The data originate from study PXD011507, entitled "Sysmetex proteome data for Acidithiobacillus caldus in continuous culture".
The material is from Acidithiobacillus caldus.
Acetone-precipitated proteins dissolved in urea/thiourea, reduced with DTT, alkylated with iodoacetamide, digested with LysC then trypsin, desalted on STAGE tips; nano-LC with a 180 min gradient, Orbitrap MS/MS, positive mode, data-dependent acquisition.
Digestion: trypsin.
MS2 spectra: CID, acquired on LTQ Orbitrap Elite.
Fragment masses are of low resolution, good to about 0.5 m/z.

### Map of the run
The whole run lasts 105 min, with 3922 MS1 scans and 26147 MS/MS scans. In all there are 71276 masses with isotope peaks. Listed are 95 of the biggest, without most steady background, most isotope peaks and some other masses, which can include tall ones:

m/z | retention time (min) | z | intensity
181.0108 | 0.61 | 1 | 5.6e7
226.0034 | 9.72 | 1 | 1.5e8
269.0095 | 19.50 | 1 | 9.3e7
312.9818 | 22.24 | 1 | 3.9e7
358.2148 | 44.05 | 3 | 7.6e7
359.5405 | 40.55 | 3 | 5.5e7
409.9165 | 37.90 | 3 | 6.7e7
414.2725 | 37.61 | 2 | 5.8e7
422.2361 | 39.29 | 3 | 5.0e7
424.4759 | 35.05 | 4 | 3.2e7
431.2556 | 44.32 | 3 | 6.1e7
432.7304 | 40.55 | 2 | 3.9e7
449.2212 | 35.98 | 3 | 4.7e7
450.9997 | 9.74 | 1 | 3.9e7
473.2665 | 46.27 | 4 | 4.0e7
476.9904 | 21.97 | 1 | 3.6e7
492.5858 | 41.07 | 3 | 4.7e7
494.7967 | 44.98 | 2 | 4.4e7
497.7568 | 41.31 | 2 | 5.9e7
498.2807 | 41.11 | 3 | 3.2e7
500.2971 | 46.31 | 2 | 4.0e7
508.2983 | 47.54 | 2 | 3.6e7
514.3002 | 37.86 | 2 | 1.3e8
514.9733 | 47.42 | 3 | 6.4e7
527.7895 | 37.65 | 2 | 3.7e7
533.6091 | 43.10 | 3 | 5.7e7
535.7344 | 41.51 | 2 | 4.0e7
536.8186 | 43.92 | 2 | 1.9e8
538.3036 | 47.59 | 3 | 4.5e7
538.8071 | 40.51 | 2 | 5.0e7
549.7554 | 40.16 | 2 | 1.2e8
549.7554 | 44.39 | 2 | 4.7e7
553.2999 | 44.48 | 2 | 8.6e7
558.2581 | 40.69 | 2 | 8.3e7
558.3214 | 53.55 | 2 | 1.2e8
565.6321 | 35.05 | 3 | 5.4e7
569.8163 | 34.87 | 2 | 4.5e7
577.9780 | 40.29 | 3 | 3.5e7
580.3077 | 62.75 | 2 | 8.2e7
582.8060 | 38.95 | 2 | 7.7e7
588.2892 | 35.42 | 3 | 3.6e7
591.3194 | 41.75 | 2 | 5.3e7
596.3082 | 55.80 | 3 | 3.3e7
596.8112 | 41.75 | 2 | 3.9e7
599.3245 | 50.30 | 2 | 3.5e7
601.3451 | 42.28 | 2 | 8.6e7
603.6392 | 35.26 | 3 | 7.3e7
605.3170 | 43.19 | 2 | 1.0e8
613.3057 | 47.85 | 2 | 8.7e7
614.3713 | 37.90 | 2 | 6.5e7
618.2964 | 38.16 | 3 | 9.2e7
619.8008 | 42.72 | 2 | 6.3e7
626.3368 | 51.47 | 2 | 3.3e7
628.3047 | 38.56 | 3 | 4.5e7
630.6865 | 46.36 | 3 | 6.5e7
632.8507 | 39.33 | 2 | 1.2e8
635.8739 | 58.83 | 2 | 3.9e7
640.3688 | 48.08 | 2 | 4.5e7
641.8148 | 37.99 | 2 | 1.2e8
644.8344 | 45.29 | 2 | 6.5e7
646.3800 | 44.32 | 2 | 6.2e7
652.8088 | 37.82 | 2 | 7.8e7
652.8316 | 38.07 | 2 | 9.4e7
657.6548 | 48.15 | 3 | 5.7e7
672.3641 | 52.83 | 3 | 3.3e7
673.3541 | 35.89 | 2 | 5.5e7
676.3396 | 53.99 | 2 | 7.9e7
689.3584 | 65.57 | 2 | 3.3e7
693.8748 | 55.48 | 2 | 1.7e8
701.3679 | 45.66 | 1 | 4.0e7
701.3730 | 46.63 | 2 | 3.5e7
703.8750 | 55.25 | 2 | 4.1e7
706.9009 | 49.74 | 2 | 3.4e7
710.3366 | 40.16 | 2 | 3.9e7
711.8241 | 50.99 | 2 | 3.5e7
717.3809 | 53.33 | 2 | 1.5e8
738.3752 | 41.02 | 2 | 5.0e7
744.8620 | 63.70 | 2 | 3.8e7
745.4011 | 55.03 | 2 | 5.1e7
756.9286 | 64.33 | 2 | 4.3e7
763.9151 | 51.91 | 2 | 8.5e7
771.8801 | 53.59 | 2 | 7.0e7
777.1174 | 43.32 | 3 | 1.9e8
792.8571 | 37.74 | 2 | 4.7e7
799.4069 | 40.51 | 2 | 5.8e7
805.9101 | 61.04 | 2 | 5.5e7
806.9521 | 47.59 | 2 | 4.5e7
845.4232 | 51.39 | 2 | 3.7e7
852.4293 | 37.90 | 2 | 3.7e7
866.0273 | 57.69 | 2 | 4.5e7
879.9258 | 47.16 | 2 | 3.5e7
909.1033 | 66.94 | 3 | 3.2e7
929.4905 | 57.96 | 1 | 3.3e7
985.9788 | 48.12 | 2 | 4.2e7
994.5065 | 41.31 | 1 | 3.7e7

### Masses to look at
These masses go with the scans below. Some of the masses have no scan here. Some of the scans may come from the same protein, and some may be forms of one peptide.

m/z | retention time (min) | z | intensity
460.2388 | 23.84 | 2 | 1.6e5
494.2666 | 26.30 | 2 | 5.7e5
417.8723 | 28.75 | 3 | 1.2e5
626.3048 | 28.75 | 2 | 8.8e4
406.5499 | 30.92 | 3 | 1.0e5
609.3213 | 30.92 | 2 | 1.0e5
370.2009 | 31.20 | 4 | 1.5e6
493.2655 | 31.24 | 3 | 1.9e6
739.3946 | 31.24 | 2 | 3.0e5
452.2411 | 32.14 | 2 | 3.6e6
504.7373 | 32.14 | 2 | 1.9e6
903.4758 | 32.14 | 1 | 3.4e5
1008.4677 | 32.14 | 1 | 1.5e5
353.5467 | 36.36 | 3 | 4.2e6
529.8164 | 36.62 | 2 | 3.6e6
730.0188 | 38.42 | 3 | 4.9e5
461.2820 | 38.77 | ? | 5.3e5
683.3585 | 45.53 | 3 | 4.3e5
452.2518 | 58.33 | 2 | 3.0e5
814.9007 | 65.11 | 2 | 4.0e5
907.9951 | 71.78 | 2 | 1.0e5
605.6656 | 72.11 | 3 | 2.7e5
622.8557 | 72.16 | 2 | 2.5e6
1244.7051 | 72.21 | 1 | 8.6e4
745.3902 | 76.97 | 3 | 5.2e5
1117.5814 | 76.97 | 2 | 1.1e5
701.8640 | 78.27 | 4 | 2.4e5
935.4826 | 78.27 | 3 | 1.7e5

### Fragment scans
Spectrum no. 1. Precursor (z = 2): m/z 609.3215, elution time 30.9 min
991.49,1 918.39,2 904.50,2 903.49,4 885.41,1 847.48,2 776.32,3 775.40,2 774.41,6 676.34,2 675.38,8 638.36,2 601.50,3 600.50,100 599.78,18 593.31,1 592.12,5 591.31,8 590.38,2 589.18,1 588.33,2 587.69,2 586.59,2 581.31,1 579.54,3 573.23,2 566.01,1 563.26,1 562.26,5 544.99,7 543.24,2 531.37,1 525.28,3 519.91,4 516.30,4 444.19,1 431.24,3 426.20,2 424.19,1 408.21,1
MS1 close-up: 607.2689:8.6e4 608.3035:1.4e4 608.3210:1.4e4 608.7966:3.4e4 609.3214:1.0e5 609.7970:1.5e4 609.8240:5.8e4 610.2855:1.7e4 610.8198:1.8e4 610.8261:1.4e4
Ion assignments: y4+ = 431.24, y5+ = 562.26, y6+ = 675.38, y7+ = 774.41, y8+ = 903.49, y9++ = 516.30, y10++ = 544.99, b5+ = 543.24, b4-H2O+ = 426.20, b5-H2O+ = 525.28, precursor-H2O++ = 600.50, y5+ isotope = 563.26, y6+ isotope = 676.34, y7+ isotope = 775.40, y8+ isotope = 904.50
Rank 1: EGKEVLMNAAR
Probability correct: 0.99

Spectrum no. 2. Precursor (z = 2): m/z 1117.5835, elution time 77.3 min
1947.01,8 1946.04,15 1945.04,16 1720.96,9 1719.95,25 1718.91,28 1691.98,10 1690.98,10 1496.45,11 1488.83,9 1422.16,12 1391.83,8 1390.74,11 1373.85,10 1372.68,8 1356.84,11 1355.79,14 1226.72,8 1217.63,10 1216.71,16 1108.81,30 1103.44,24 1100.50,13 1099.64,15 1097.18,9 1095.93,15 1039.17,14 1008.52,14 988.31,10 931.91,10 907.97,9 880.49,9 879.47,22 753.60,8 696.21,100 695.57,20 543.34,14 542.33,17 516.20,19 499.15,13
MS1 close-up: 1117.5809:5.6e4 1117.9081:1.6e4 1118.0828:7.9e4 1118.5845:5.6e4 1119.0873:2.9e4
Ion assignments: y4+ = 516.20, y7+ = 879.47, y8+ = 1008.52, y11+ = 1390.74, y11++ = 696.21, y12++ = 753.60, y16++ = 988.31, b11+ = 1226.72, b12+ = 1355.79, b15+ = 1718.91, b17+ = 1945.04, y4-NH3+ = 499.15, y11-H2O+ = 1372.68, y12-NH3+ = 1488.83, a15+ = 1690.98, precursor-H2O++ = 1108.81, y7+ isotope = 880.49, b12+ isotope = 1356.84, y11+ isotope = 1391.83, b15+ isotope = 1719.95, b17+ isotope = 1946.04
Rank 1: ASTLGWIDLLRESYIPEDR
Probability correct: 0.90

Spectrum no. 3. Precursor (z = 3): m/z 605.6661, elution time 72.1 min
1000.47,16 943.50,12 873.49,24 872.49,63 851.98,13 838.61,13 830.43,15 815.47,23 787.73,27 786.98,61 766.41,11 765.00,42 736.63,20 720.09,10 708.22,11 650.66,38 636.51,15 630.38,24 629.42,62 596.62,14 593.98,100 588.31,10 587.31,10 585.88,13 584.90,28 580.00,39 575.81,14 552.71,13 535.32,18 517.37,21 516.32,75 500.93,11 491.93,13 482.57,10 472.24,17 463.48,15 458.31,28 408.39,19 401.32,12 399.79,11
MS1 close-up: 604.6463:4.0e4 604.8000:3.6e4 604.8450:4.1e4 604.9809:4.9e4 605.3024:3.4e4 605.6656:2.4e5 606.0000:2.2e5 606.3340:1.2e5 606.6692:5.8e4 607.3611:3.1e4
Ion assignments: y3+ = 401.32, y4+ = 516.32, y5+ = 629.42, y6+ = 815.47, y6++ = 408.39, y7+ = 872.49, y10++ = 587.31, y14++ = 786.98, b8+ = 830.43, b9+ = 943.50, b9++ = 472.24, b10+ = 1000.47, b10++ = 500.93, b11++ = 593.98, b12++ = 650.66, b9-H2O++ = 463.48, b10-H2O++ = 491.93, b11-H2O++ = 584.90, y4+ isotope = 517.37, y5+ isotope = 630.38, y7+ isotope = 873.49
Rank 1: LEGDRASTLGWIDLLR
Probability correct: 0.99

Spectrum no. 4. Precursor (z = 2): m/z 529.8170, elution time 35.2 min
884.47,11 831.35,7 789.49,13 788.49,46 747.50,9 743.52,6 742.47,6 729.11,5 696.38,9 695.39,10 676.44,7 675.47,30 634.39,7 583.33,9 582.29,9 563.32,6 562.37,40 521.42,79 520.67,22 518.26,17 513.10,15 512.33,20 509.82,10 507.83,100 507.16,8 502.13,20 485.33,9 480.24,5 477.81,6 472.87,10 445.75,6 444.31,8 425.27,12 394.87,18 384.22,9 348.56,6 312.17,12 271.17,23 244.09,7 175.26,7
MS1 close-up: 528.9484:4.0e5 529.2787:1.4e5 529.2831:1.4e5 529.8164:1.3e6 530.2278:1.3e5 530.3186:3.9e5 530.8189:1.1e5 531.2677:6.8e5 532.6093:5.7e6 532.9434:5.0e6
Ion assignments: y1+ = 175.26, y2+ = 312.17, y3+ = 425.27, y4+ = 562.37, y5+ = 675.47, y6+ = 788.49, y6++ = 394.87, y7++ = 444.31, y8++ = 472.87, b3+ = 271.17, b4+ = 384.22, b6+ = 634.39, b7+ = 747.50, b8+ = 884.47, b5-NH3+ = 480.24, precursor-H2O++ = 520.67, y4+ isotope = 563.32, y5+ isotope = 676.44, y6+ isotope = 789.49
Rank 1: NGVLLHIHR
Probability correct: 0.99

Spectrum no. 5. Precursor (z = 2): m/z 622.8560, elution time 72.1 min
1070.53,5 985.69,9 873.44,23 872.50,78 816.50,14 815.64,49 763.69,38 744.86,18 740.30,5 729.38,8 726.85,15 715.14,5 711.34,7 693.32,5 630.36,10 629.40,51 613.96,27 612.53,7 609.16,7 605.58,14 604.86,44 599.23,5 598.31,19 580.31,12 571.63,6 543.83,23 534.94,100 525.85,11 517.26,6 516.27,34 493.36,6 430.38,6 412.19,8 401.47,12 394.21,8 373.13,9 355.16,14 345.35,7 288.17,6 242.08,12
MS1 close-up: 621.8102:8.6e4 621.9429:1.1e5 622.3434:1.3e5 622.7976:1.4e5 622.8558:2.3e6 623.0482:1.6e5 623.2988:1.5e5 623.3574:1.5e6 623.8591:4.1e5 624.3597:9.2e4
Compared with scan 3, the neutral mass is about 570.28 Da lighter. Shared peaks include that scan's y3+, y4+, y5+, y6+ and y7+. Moved by the same mass: scan 3's b9+ to 373.13 (b4+ here), b10+ to 430.38 (b5+ here).
Ion assignments: y2+ = 288.17, y3+ = 401.47, y4+ = 516.27, y5+ = 629.40, y6+ = 815.64, y7+ = 872.50, y8+ = 985.69, y8++ = 493.36, y9++ = 543.83, b4+ = 373.13, b5+ = 430.38, b7+ = 729.38, b10+ = 1070.53, y5-NH3+ = 612.53, y9-H2O++ = 534.94, b3-H2O+ = 242.08, b4-H2O+ = 355.16, b5-H2O+ = 412.19, b6-H2O+ = 598.31, b7-H2O+ = 711.34, a4+ = 345.35, precursor-H2O++ = 613.96, y4+ isotope = 517.26, b6-H2O+ isotope = 599.23, y5+ isotope = 630.36, y6+ isotope = 816.50, y7+ isotope = 873.44
Rank 1: ASTLGWIDLLR
Probability correct: 0.99

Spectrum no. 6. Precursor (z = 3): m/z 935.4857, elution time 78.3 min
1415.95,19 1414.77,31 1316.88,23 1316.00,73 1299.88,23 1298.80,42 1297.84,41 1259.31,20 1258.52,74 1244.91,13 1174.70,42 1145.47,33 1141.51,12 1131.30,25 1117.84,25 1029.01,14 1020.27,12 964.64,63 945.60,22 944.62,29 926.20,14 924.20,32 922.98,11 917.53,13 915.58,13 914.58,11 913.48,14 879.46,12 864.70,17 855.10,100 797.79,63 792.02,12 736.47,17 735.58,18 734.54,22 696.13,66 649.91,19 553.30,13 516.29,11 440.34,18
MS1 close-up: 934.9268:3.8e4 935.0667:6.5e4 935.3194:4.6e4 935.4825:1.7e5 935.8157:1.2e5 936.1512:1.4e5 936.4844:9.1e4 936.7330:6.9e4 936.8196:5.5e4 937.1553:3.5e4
Against scan 2, the neutral mass is about 570.28 Da heavier. Recurring here: that scan's y4+, y7+ and y11++.
Ion assignments: y4+ = 516.29, y7+ = 879.46, y7++ = 440.34, y11++ = 696.13, y19++ = 1117.84, y20+++ = 797.79, y22+++ = 855.10, b13+ = 1414.77, b20++ = 1145.47, b22++ = 1258.52, b23++ = 1316.00, b5-H2O+ = 553.30, a9+ = 915.58, b13+ isotope = 1415.95
Rank 1: LEGDRASTLGWIDLLRESYIPEDR
Probability correct: 0.90

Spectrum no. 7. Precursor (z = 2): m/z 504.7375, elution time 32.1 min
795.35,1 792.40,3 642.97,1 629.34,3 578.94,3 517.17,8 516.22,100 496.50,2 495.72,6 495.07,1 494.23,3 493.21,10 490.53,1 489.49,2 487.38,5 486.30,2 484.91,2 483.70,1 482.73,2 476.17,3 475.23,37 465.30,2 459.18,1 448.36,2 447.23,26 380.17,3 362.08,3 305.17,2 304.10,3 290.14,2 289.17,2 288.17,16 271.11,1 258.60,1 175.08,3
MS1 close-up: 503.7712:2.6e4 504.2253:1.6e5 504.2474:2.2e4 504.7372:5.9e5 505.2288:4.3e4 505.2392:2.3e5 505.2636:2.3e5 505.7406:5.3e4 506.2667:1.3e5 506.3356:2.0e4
Ion assignments: y1+ = 175.08, y4+ = 516.22, y5+ = 629.34, y6+ = 792.40, b3+ = 380.17, b4+ = 493.21, b3-H2O+ = 362.08, b4-H2O+ = 475.23, a4+ = 465.30, precursor-H2O++ = 495.72, b4-H2O+ isotope = 476.17, b4+ isotope = 494.23, y4+ isotope = 517.17
Rank 1: ESYIPEDR
Probability correct: 0.99

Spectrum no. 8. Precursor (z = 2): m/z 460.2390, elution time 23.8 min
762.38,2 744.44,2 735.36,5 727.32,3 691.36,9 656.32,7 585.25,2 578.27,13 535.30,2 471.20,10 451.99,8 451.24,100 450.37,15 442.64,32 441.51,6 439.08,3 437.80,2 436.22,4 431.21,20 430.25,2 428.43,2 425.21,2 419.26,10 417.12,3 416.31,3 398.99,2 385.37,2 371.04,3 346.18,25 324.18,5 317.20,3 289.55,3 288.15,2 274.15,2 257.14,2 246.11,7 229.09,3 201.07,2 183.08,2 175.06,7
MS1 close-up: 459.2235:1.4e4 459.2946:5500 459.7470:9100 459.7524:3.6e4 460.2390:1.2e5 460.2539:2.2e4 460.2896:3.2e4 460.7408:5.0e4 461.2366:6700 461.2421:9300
Ion assignments: y1+ = 175.06, y2+ = 246.11, y3+ = 317.20, y4+ = 431.21, y5+ = 578.27, y6+ = 691.36, y6++ = 346.18, b3-H2O+ = 324.18, b4-H2O+ = 471.20, b5-H2O+ = 585.25, b6-H2O+ = 656.32, b7-H2O+ = 727.32, a2+ = 201.07, precursor-H2O++ = 451.24, precursor-NH3++ = 451.99
Rank 1: EVLM(ox)NAAR
Probability correct: 0.99

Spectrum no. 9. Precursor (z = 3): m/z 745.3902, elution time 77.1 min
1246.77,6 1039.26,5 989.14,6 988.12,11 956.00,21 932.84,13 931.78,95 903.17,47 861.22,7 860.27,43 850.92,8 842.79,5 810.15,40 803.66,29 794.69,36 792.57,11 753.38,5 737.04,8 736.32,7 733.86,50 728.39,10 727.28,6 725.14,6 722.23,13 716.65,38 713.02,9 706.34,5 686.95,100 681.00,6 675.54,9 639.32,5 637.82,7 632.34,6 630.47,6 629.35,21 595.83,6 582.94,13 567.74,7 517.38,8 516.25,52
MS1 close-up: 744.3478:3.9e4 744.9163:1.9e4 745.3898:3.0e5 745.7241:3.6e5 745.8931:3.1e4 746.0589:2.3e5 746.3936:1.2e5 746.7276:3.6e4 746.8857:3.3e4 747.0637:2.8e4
The same neutral mass as scan 2, in a different charge state and at about the same time. Shared peaks include that scan's y4+, y12++ and y16++.
Ion assignments: y4+ = 516.25, y5+ = 629.35, y6+ = 792.57, y9++ = 582.94, y10++ = 639.32, y12++ = 753.38, y13++ = 810.15, y14++ = 903.17, y15++ = 931.78, y16++ = 988.12, b13++ = 722.23, b14++ = 803.66, b15++ = 860.27, b13-H2O++ = 713.02, b14-H2O++ = 794.69, b15-H2O++ = 850.92, y11-H2O++ or y17-H2O+++ = 686.95, y4+ isotope = 517.38, y5+ isotope = 630.47
Rank 1: ASTLGWIDLLRESYIPEDR
Probability correct: 0.99

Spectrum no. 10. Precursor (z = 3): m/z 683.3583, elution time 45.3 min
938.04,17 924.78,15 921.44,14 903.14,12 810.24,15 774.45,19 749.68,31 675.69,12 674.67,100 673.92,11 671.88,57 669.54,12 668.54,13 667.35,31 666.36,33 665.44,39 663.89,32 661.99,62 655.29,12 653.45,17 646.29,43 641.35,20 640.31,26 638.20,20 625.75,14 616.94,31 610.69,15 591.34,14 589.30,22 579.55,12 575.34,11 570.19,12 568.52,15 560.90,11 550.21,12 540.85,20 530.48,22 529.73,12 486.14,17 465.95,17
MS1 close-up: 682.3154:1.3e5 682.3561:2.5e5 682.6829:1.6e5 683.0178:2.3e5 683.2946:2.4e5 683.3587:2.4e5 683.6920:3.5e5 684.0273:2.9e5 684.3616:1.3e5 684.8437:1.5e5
Ion assignments: y5+ = 589.30, y7+ = 774.45, y15++ = 810.24, y18++ = 924.78, b13++ = 638.20
Rank 1: LSGGDHLHTGTVVGKLEGDR
Probability correct: 0.90

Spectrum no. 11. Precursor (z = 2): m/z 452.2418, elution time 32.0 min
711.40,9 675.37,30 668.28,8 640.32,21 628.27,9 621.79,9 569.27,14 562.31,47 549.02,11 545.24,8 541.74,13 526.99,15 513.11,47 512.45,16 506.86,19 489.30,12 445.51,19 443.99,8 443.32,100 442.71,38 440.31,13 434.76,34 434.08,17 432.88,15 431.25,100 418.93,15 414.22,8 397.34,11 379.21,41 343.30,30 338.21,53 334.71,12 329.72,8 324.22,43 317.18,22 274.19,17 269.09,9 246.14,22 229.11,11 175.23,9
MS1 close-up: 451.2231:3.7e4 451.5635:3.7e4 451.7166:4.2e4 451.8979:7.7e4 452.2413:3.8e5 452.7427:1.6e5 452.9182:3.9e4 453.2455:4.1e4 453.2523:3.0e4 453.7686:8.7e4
Against scan 8, the neutral mass is about 15.99 Da lighter. Recurring here: scan 8's y1+, y2+, y3+ and y4+. Moved by the same mass, divided by the ion's charge: that scan's y5+ to 562.31, y6+ to 675.37, y6++ to 338.21.
Ion assignments: y1+ = 175.23, y2+ = 246.14, y3+ = 317.18, y4+ = 431.25, y5+ = 562.31, y6+ = 675.37, y6++ = 338.21, b2+ = 229.11, y4-NH3+ = 414.22, y5-NH3+ = 545.24, b3-H2O+ = 324.22, b5-H2O+ = 569.27, b6-H2O+ = 640.32, b7-H2O+ = 711.40, precursor-H2O++ = 443.32
Rank 1: EVLMNAAR
Probability correct: 0.99

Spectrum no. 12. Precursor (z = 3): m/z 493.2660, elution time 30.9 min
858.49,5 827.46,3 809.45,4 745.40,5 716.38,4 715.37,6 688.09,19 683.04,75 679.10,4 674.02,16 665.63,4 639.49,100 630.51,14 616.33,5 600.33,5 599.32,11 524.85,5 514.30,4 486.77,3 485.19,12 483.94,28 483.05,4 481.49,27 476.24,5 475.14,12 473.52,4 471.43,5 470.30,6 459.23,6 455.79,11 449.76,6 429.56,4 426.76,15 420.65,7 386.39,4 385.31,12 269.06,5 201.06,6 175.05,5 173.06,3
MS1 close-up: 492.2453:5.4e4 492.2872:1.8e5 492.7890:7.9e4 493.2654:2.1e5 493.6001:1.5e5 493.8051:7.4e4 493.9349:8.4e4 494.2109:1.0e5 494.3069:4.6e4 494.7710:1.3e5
Ion assignments: y10++ = 524.85, y13++ = 639.49, y13+++ = 426.76, y14++ = 683.04, y14+++ = 455.79, b2+ = 201.06, y4-NH3+ = 385.31, y13-H2O++ = 630.51, y14-H2O++ = 674.02, a2+ = 173.06, y4-NH3+ isotope = 386.39
Rank 1: LSGGDHLHTGTVVGK
Probability correct: 0.90

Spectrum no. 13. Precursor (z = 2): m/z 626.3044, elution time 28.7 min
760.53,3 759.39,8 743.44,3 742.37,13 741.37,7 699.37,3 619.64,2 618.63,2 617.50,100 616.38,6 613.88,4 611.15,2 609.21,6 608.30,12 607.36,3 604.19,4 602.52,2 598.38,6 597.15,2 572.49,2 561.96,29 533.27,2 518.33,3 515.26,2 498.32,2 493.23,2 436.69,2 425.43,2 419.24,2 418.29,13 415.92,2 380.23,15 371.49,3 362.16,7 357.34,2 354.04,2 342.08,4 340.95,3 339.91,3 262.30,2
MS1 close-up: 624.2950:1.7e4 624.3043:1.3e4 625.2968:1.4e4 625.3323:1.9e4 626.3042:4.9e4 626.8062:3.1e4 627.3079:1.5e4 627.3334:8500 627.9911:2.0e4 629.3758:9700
Against scan 7, this peptide measures about 243.13 Da heavier. The peaks in common include scan 7's b3+ and b4+. Moved by the same mass: scan 7's y1+ to 418.29 (y3+ here), y4+ to 759.39 (y6+ here).
Ion assignments: y2+ = 262.30, y3+ = 418.29, y4+ = 533.27, y6+ = 759.39, y9++ = 561.96, b3+ = 380.23, b4+ = 493.23, y4-H2O+ = 515.26, y6-H2O+ = 741.37, y6-NH3+ = 742.37, b3-H2O+ = 362.16, precursor-H2O++ = 617.50, y3+ isotope = 419.24, y6-NH3+ isotope = 743.44, y6+ isotope = 760.53
Rank 1: ESYIPEDRSR
Probability correct: 0.99

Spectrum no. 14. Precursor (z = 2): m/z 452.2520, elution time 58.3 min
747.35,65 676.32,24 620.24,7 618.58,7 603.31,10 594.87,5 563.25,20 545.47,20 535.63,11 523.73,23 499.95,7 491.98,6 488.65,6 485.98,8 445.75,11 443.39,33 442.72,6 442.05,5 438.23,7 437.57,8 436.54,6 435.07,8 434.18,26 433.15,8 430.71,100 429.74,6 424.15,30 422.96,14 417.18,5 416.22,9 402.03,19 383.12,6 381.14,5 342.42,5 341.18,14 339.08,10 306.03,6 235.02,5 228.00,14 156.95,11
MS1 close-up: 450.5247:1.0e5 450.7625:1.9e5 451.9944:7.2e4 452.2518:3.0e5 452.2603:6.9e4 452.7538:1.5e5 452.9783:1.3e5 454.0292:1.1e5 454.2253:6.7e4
Ion assignments: y3+ = 434.18, y4+ = 563.25, y5+ = 676.32, y6+ = 747.35, b1+ = 156.95, b2+ = 228.00, b3+ = 341.18, y3-H2O+ = 416.22, precursor-H2O++ = 443.39, y3+ isotope = 435.07
Rank 1: (carb)-IALETWK
Probability correct: 0.85
Other contenders: another sequence or form [0.15]

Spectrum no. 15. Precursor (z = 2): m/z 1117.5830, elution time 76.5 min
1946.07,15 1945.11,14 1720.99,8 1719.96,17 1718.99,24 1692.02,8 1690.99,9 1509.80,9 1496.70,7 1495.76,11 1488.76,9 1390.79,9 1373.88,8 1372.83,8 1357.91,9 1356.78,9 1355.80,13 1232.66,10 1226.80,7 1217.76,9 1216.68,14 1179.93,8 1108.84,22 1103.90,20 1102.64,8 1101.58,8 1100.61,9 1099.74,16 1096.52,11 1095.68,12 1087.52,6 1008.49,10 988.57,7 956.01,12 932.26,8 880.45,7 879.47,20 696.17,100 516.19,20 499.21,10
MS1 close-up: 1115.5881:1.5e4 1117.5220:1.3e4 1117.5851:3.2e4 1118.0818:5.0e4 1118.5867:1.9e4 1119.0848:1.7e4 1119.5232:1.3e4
The same precursor as scan 2. The peaks in common include that scan's b12+, b15+, b17+, y4+, y7+, y8+, y11+ and y11++.
Ion assignments: y4+ = 516.19, y7+ = 879.47, y8+ = 1008.49, y11+ = 1390.79, y11++ = 696.17, b11+ = 1226.80, b12+ = 1355.80, b15+ = 1718.99, b17+ = 1945.11, y4-NH3+ = 499.21, y11-H2O+ = 1372.83, y12-NH3+ = 1488.76, a15+ = 1690.99, precursor-H2O++ = 1108.84, y7+ isotope = 880.45, b12+ isotope = 1356.78, y11-H2O+ isotope = 1373.88, b15+ isotope = 1719.96, b17+ isotope = 1946.07
Rank 1: ASTLGWIDLLRESYIPEDR
Probability correct: 0.90

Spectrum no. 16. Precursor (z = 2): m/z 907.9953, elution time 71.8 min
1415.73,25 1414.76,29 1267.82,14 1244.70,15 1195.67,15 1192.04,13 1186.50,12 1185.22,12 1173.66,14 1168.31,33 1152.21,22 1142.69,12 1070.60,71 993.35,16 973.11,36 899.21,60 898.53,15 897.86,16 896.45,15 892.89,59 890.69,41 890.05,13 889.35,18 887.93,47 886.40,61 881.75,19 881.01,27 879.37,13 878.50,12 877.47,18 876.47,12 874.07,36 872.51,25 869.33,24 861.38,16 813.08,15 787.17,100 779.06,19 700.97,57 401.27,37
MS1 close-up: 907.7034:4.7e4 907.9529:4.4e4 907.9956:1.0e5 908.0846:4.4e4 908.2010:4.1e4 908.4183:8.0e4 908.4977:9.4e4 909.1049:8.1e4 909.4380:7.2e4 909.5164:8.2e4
The same neutral mass as scan 3, in a different charge state and at about the same time. Recurring here: that scan's y3+, y7+ and y14++.
Ion assignments: y3+ = 401.27, y7+ = 872.51, y10+ = 1173.66, y11+ = 1244.70, y12++ = 700.97, y14++ = 787.17, b11+ = 1186.50, b13+ = 1414.76, precursor-H2O++ = 899.21, b13+ isotope = 1415.73
Rank 1: LEGDRASTLGWIDLLR
Probability correct: 0.90

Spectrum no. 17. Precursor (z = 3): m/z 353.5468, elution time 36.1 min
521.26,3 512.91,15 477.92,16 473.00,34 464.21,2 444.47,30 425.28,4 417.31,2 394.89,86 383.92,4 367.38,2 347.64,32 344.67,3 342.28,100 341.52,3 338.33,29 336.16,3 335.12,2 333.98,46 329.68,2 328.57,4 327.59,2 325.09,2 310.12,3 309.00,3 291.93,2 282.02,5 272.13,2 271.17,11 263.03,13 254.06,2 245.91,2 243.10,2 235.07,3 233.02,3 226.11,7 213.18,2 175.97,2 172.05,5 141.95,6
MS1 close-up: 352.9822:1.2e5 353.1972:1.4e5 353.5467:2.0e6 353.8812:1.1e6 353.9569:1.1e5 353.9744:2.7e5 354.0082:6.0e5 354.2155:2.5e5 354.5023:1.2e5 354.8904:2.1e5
The same neutral mass as scan 4, at another charge. Recurring here: scan 4's b3+, y3+, y6++, y7++ and y8++.
Ion assignments: y3+ = 425.28, y5++ = 338.33, y6++ = 394.89, y7++ = 444.47, y8++ = 473.00, b2+ = 172.05, b3+ = 271.17, a3+ = 243.10, precursor-H2O+++ = 347.64
Rank 1: NGVLLHIHR
Probability correct: 0.99

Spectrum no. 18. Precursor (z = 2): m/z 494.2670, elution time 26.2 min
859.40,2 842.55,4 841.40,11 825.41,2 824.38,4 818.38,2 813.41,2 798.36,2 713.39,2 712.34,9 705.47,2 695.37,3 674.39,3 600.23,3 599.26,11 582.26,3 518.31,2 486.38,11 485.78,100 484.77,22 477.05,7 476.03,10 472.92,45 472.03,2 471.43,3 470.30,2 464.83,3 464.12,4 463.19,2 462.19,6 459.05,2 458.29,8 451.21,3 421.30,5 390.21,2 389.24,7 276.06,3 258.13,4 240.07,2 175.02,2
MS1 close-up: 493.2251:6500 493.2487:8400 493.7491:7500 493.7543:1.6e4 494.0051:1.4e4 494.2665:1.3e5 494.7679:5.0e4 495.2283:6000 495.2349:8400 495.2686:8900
Ion assignments: y2+ = 276.06, y3+ = 389.24, y6+ = 674.39, b4+ = 470.30, b5+ = 599.26, b6+ = 712.34, b7+ = 841.40, y2-H2O+ = 258.13, b5-NH3+ = 582.26, b6-NH3+ = 695.37, b7-NH3+ = 824.38, precursor-H2O++ = 484.77, y3+ isotope = 390.21, b6+ isotope = 713.39, b7-NH3+ isotope = 825.41, b7+ isotope = 842.55
Rank 1: (carb)-NRGVEIEK
Probability correct: 0.85
Other contenders: another sequence or form [0.15]

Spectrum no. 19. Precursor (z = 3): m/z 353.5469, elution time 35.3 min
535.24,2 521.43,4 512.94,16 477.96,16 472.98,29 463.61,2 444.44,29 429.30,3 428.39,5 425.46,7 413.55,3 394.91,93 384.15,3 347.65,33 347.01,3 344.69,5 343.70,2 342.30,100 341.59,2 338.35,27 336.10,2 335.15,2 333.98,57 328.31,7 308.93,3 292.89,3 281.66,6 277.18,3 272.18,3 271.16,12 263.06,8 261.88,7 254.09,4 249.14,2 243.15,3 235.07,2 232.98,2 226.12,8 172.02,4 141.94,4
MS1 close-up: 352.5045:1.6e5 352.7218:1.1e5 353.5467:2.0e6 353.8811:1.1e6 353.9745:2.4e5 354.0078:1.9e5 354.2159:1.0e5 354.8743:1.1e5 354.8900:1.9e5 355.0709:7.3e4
The same precursor as scan 17. Recurring here: that scan's b2+, b3+, y5++, y6++, y7++ and y8++.
Ion assignments: y5++ = 338.35, y5+++ = 226.12, y6++ = 394.91, y7++ = 444.44, y8++ = 472.98, b2+ = 172.02, b3+ = 271.16, b4+ = 384.15, a3+ = 243.15, precursor-H2O+++ = 347.65
Rank 1: NGVLLHIHR
Probability correct: 0.99

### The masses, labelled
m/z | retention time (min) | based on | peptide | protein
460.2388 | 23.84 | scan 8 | EVLM(ox)NAAR | cbbL
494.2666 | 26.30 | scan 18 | (carb)-NRGVEIEK | cbbL
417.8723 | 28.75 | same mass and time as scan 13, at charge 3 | ESYIPEDRSR | cbbL
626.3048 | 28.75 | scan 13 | ESYIPEDRSR | cbbL
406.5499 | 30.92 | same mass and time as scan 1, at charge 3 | EGKEVLMNAAR | cbbL
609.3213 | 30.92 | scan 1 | EGKEVLMNAAR | cbbL
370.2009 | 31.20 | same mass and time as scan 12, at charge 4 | LSGGDHLHTGTVVGK | cbbL
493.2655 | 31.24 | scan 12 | LSGGDHLHTGTVVGK | cbbL
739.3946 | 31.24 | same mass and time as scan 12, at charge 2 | LSGGDHLHTGTVVGK | cbbL
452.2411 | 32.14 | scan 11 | EVLMNAAR | cbbL
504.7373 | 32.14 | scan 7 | ESYIPEDR | cbbL
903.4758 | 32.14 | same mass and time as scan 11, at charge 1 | EVLMNAAR | cbbL
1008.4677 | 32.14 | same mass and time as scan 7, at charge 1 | ESYIPEDR | cbbL
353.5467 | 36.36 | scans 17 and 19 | NGVLLHIHR | cbbL
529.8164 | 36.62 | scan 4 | NGVLLHIHR | cbbL
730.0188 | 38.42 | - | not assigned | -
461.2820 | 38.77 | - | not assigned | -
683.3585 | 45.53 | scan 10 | LSGGDHLHTGTVVGKLEGDR | cbbL
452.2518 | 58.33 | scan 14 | (carb)-IALETWK | cbbL
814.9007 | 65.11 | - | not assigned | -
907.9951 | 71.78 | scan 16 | LEGDRASTLGWIDLLR | cbbL
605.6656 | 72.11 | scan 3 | LEGDRASTLGWIDLLR | cbbL
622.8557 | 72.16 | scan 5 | ASTLGWIDLLR | cbbL
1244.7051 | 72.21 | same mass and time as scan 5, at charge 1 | ASTLGWIDLLR | cbbL
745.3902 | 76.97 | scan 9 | ASTLGWIDLLRESYIPEDR | cbbL
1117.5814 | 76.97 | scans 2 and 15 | ASTLGWIDLLRESYIPEDR | cbbL
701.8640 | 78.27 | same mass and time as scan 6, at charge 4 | LEGDRASTLGWIDLLRESYIPEDR | cbbL
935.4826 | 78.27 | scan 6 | LEGDRASTLGWIDLLRESYIPEDR | cbbL

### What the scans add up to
- Scans 1, 2, 3, 4, 5, 6, 7, 8, 9, 10, 11, 12, 13, 14, 15, 16, 17, 18 and 19: 13 peptides of Ribulose bisphosphate carboxylase large chain (cbbL, A0A1E7YS71). These scans cover residues 279-287, 312-352, 424-442 and 449-455 of its 472 residues.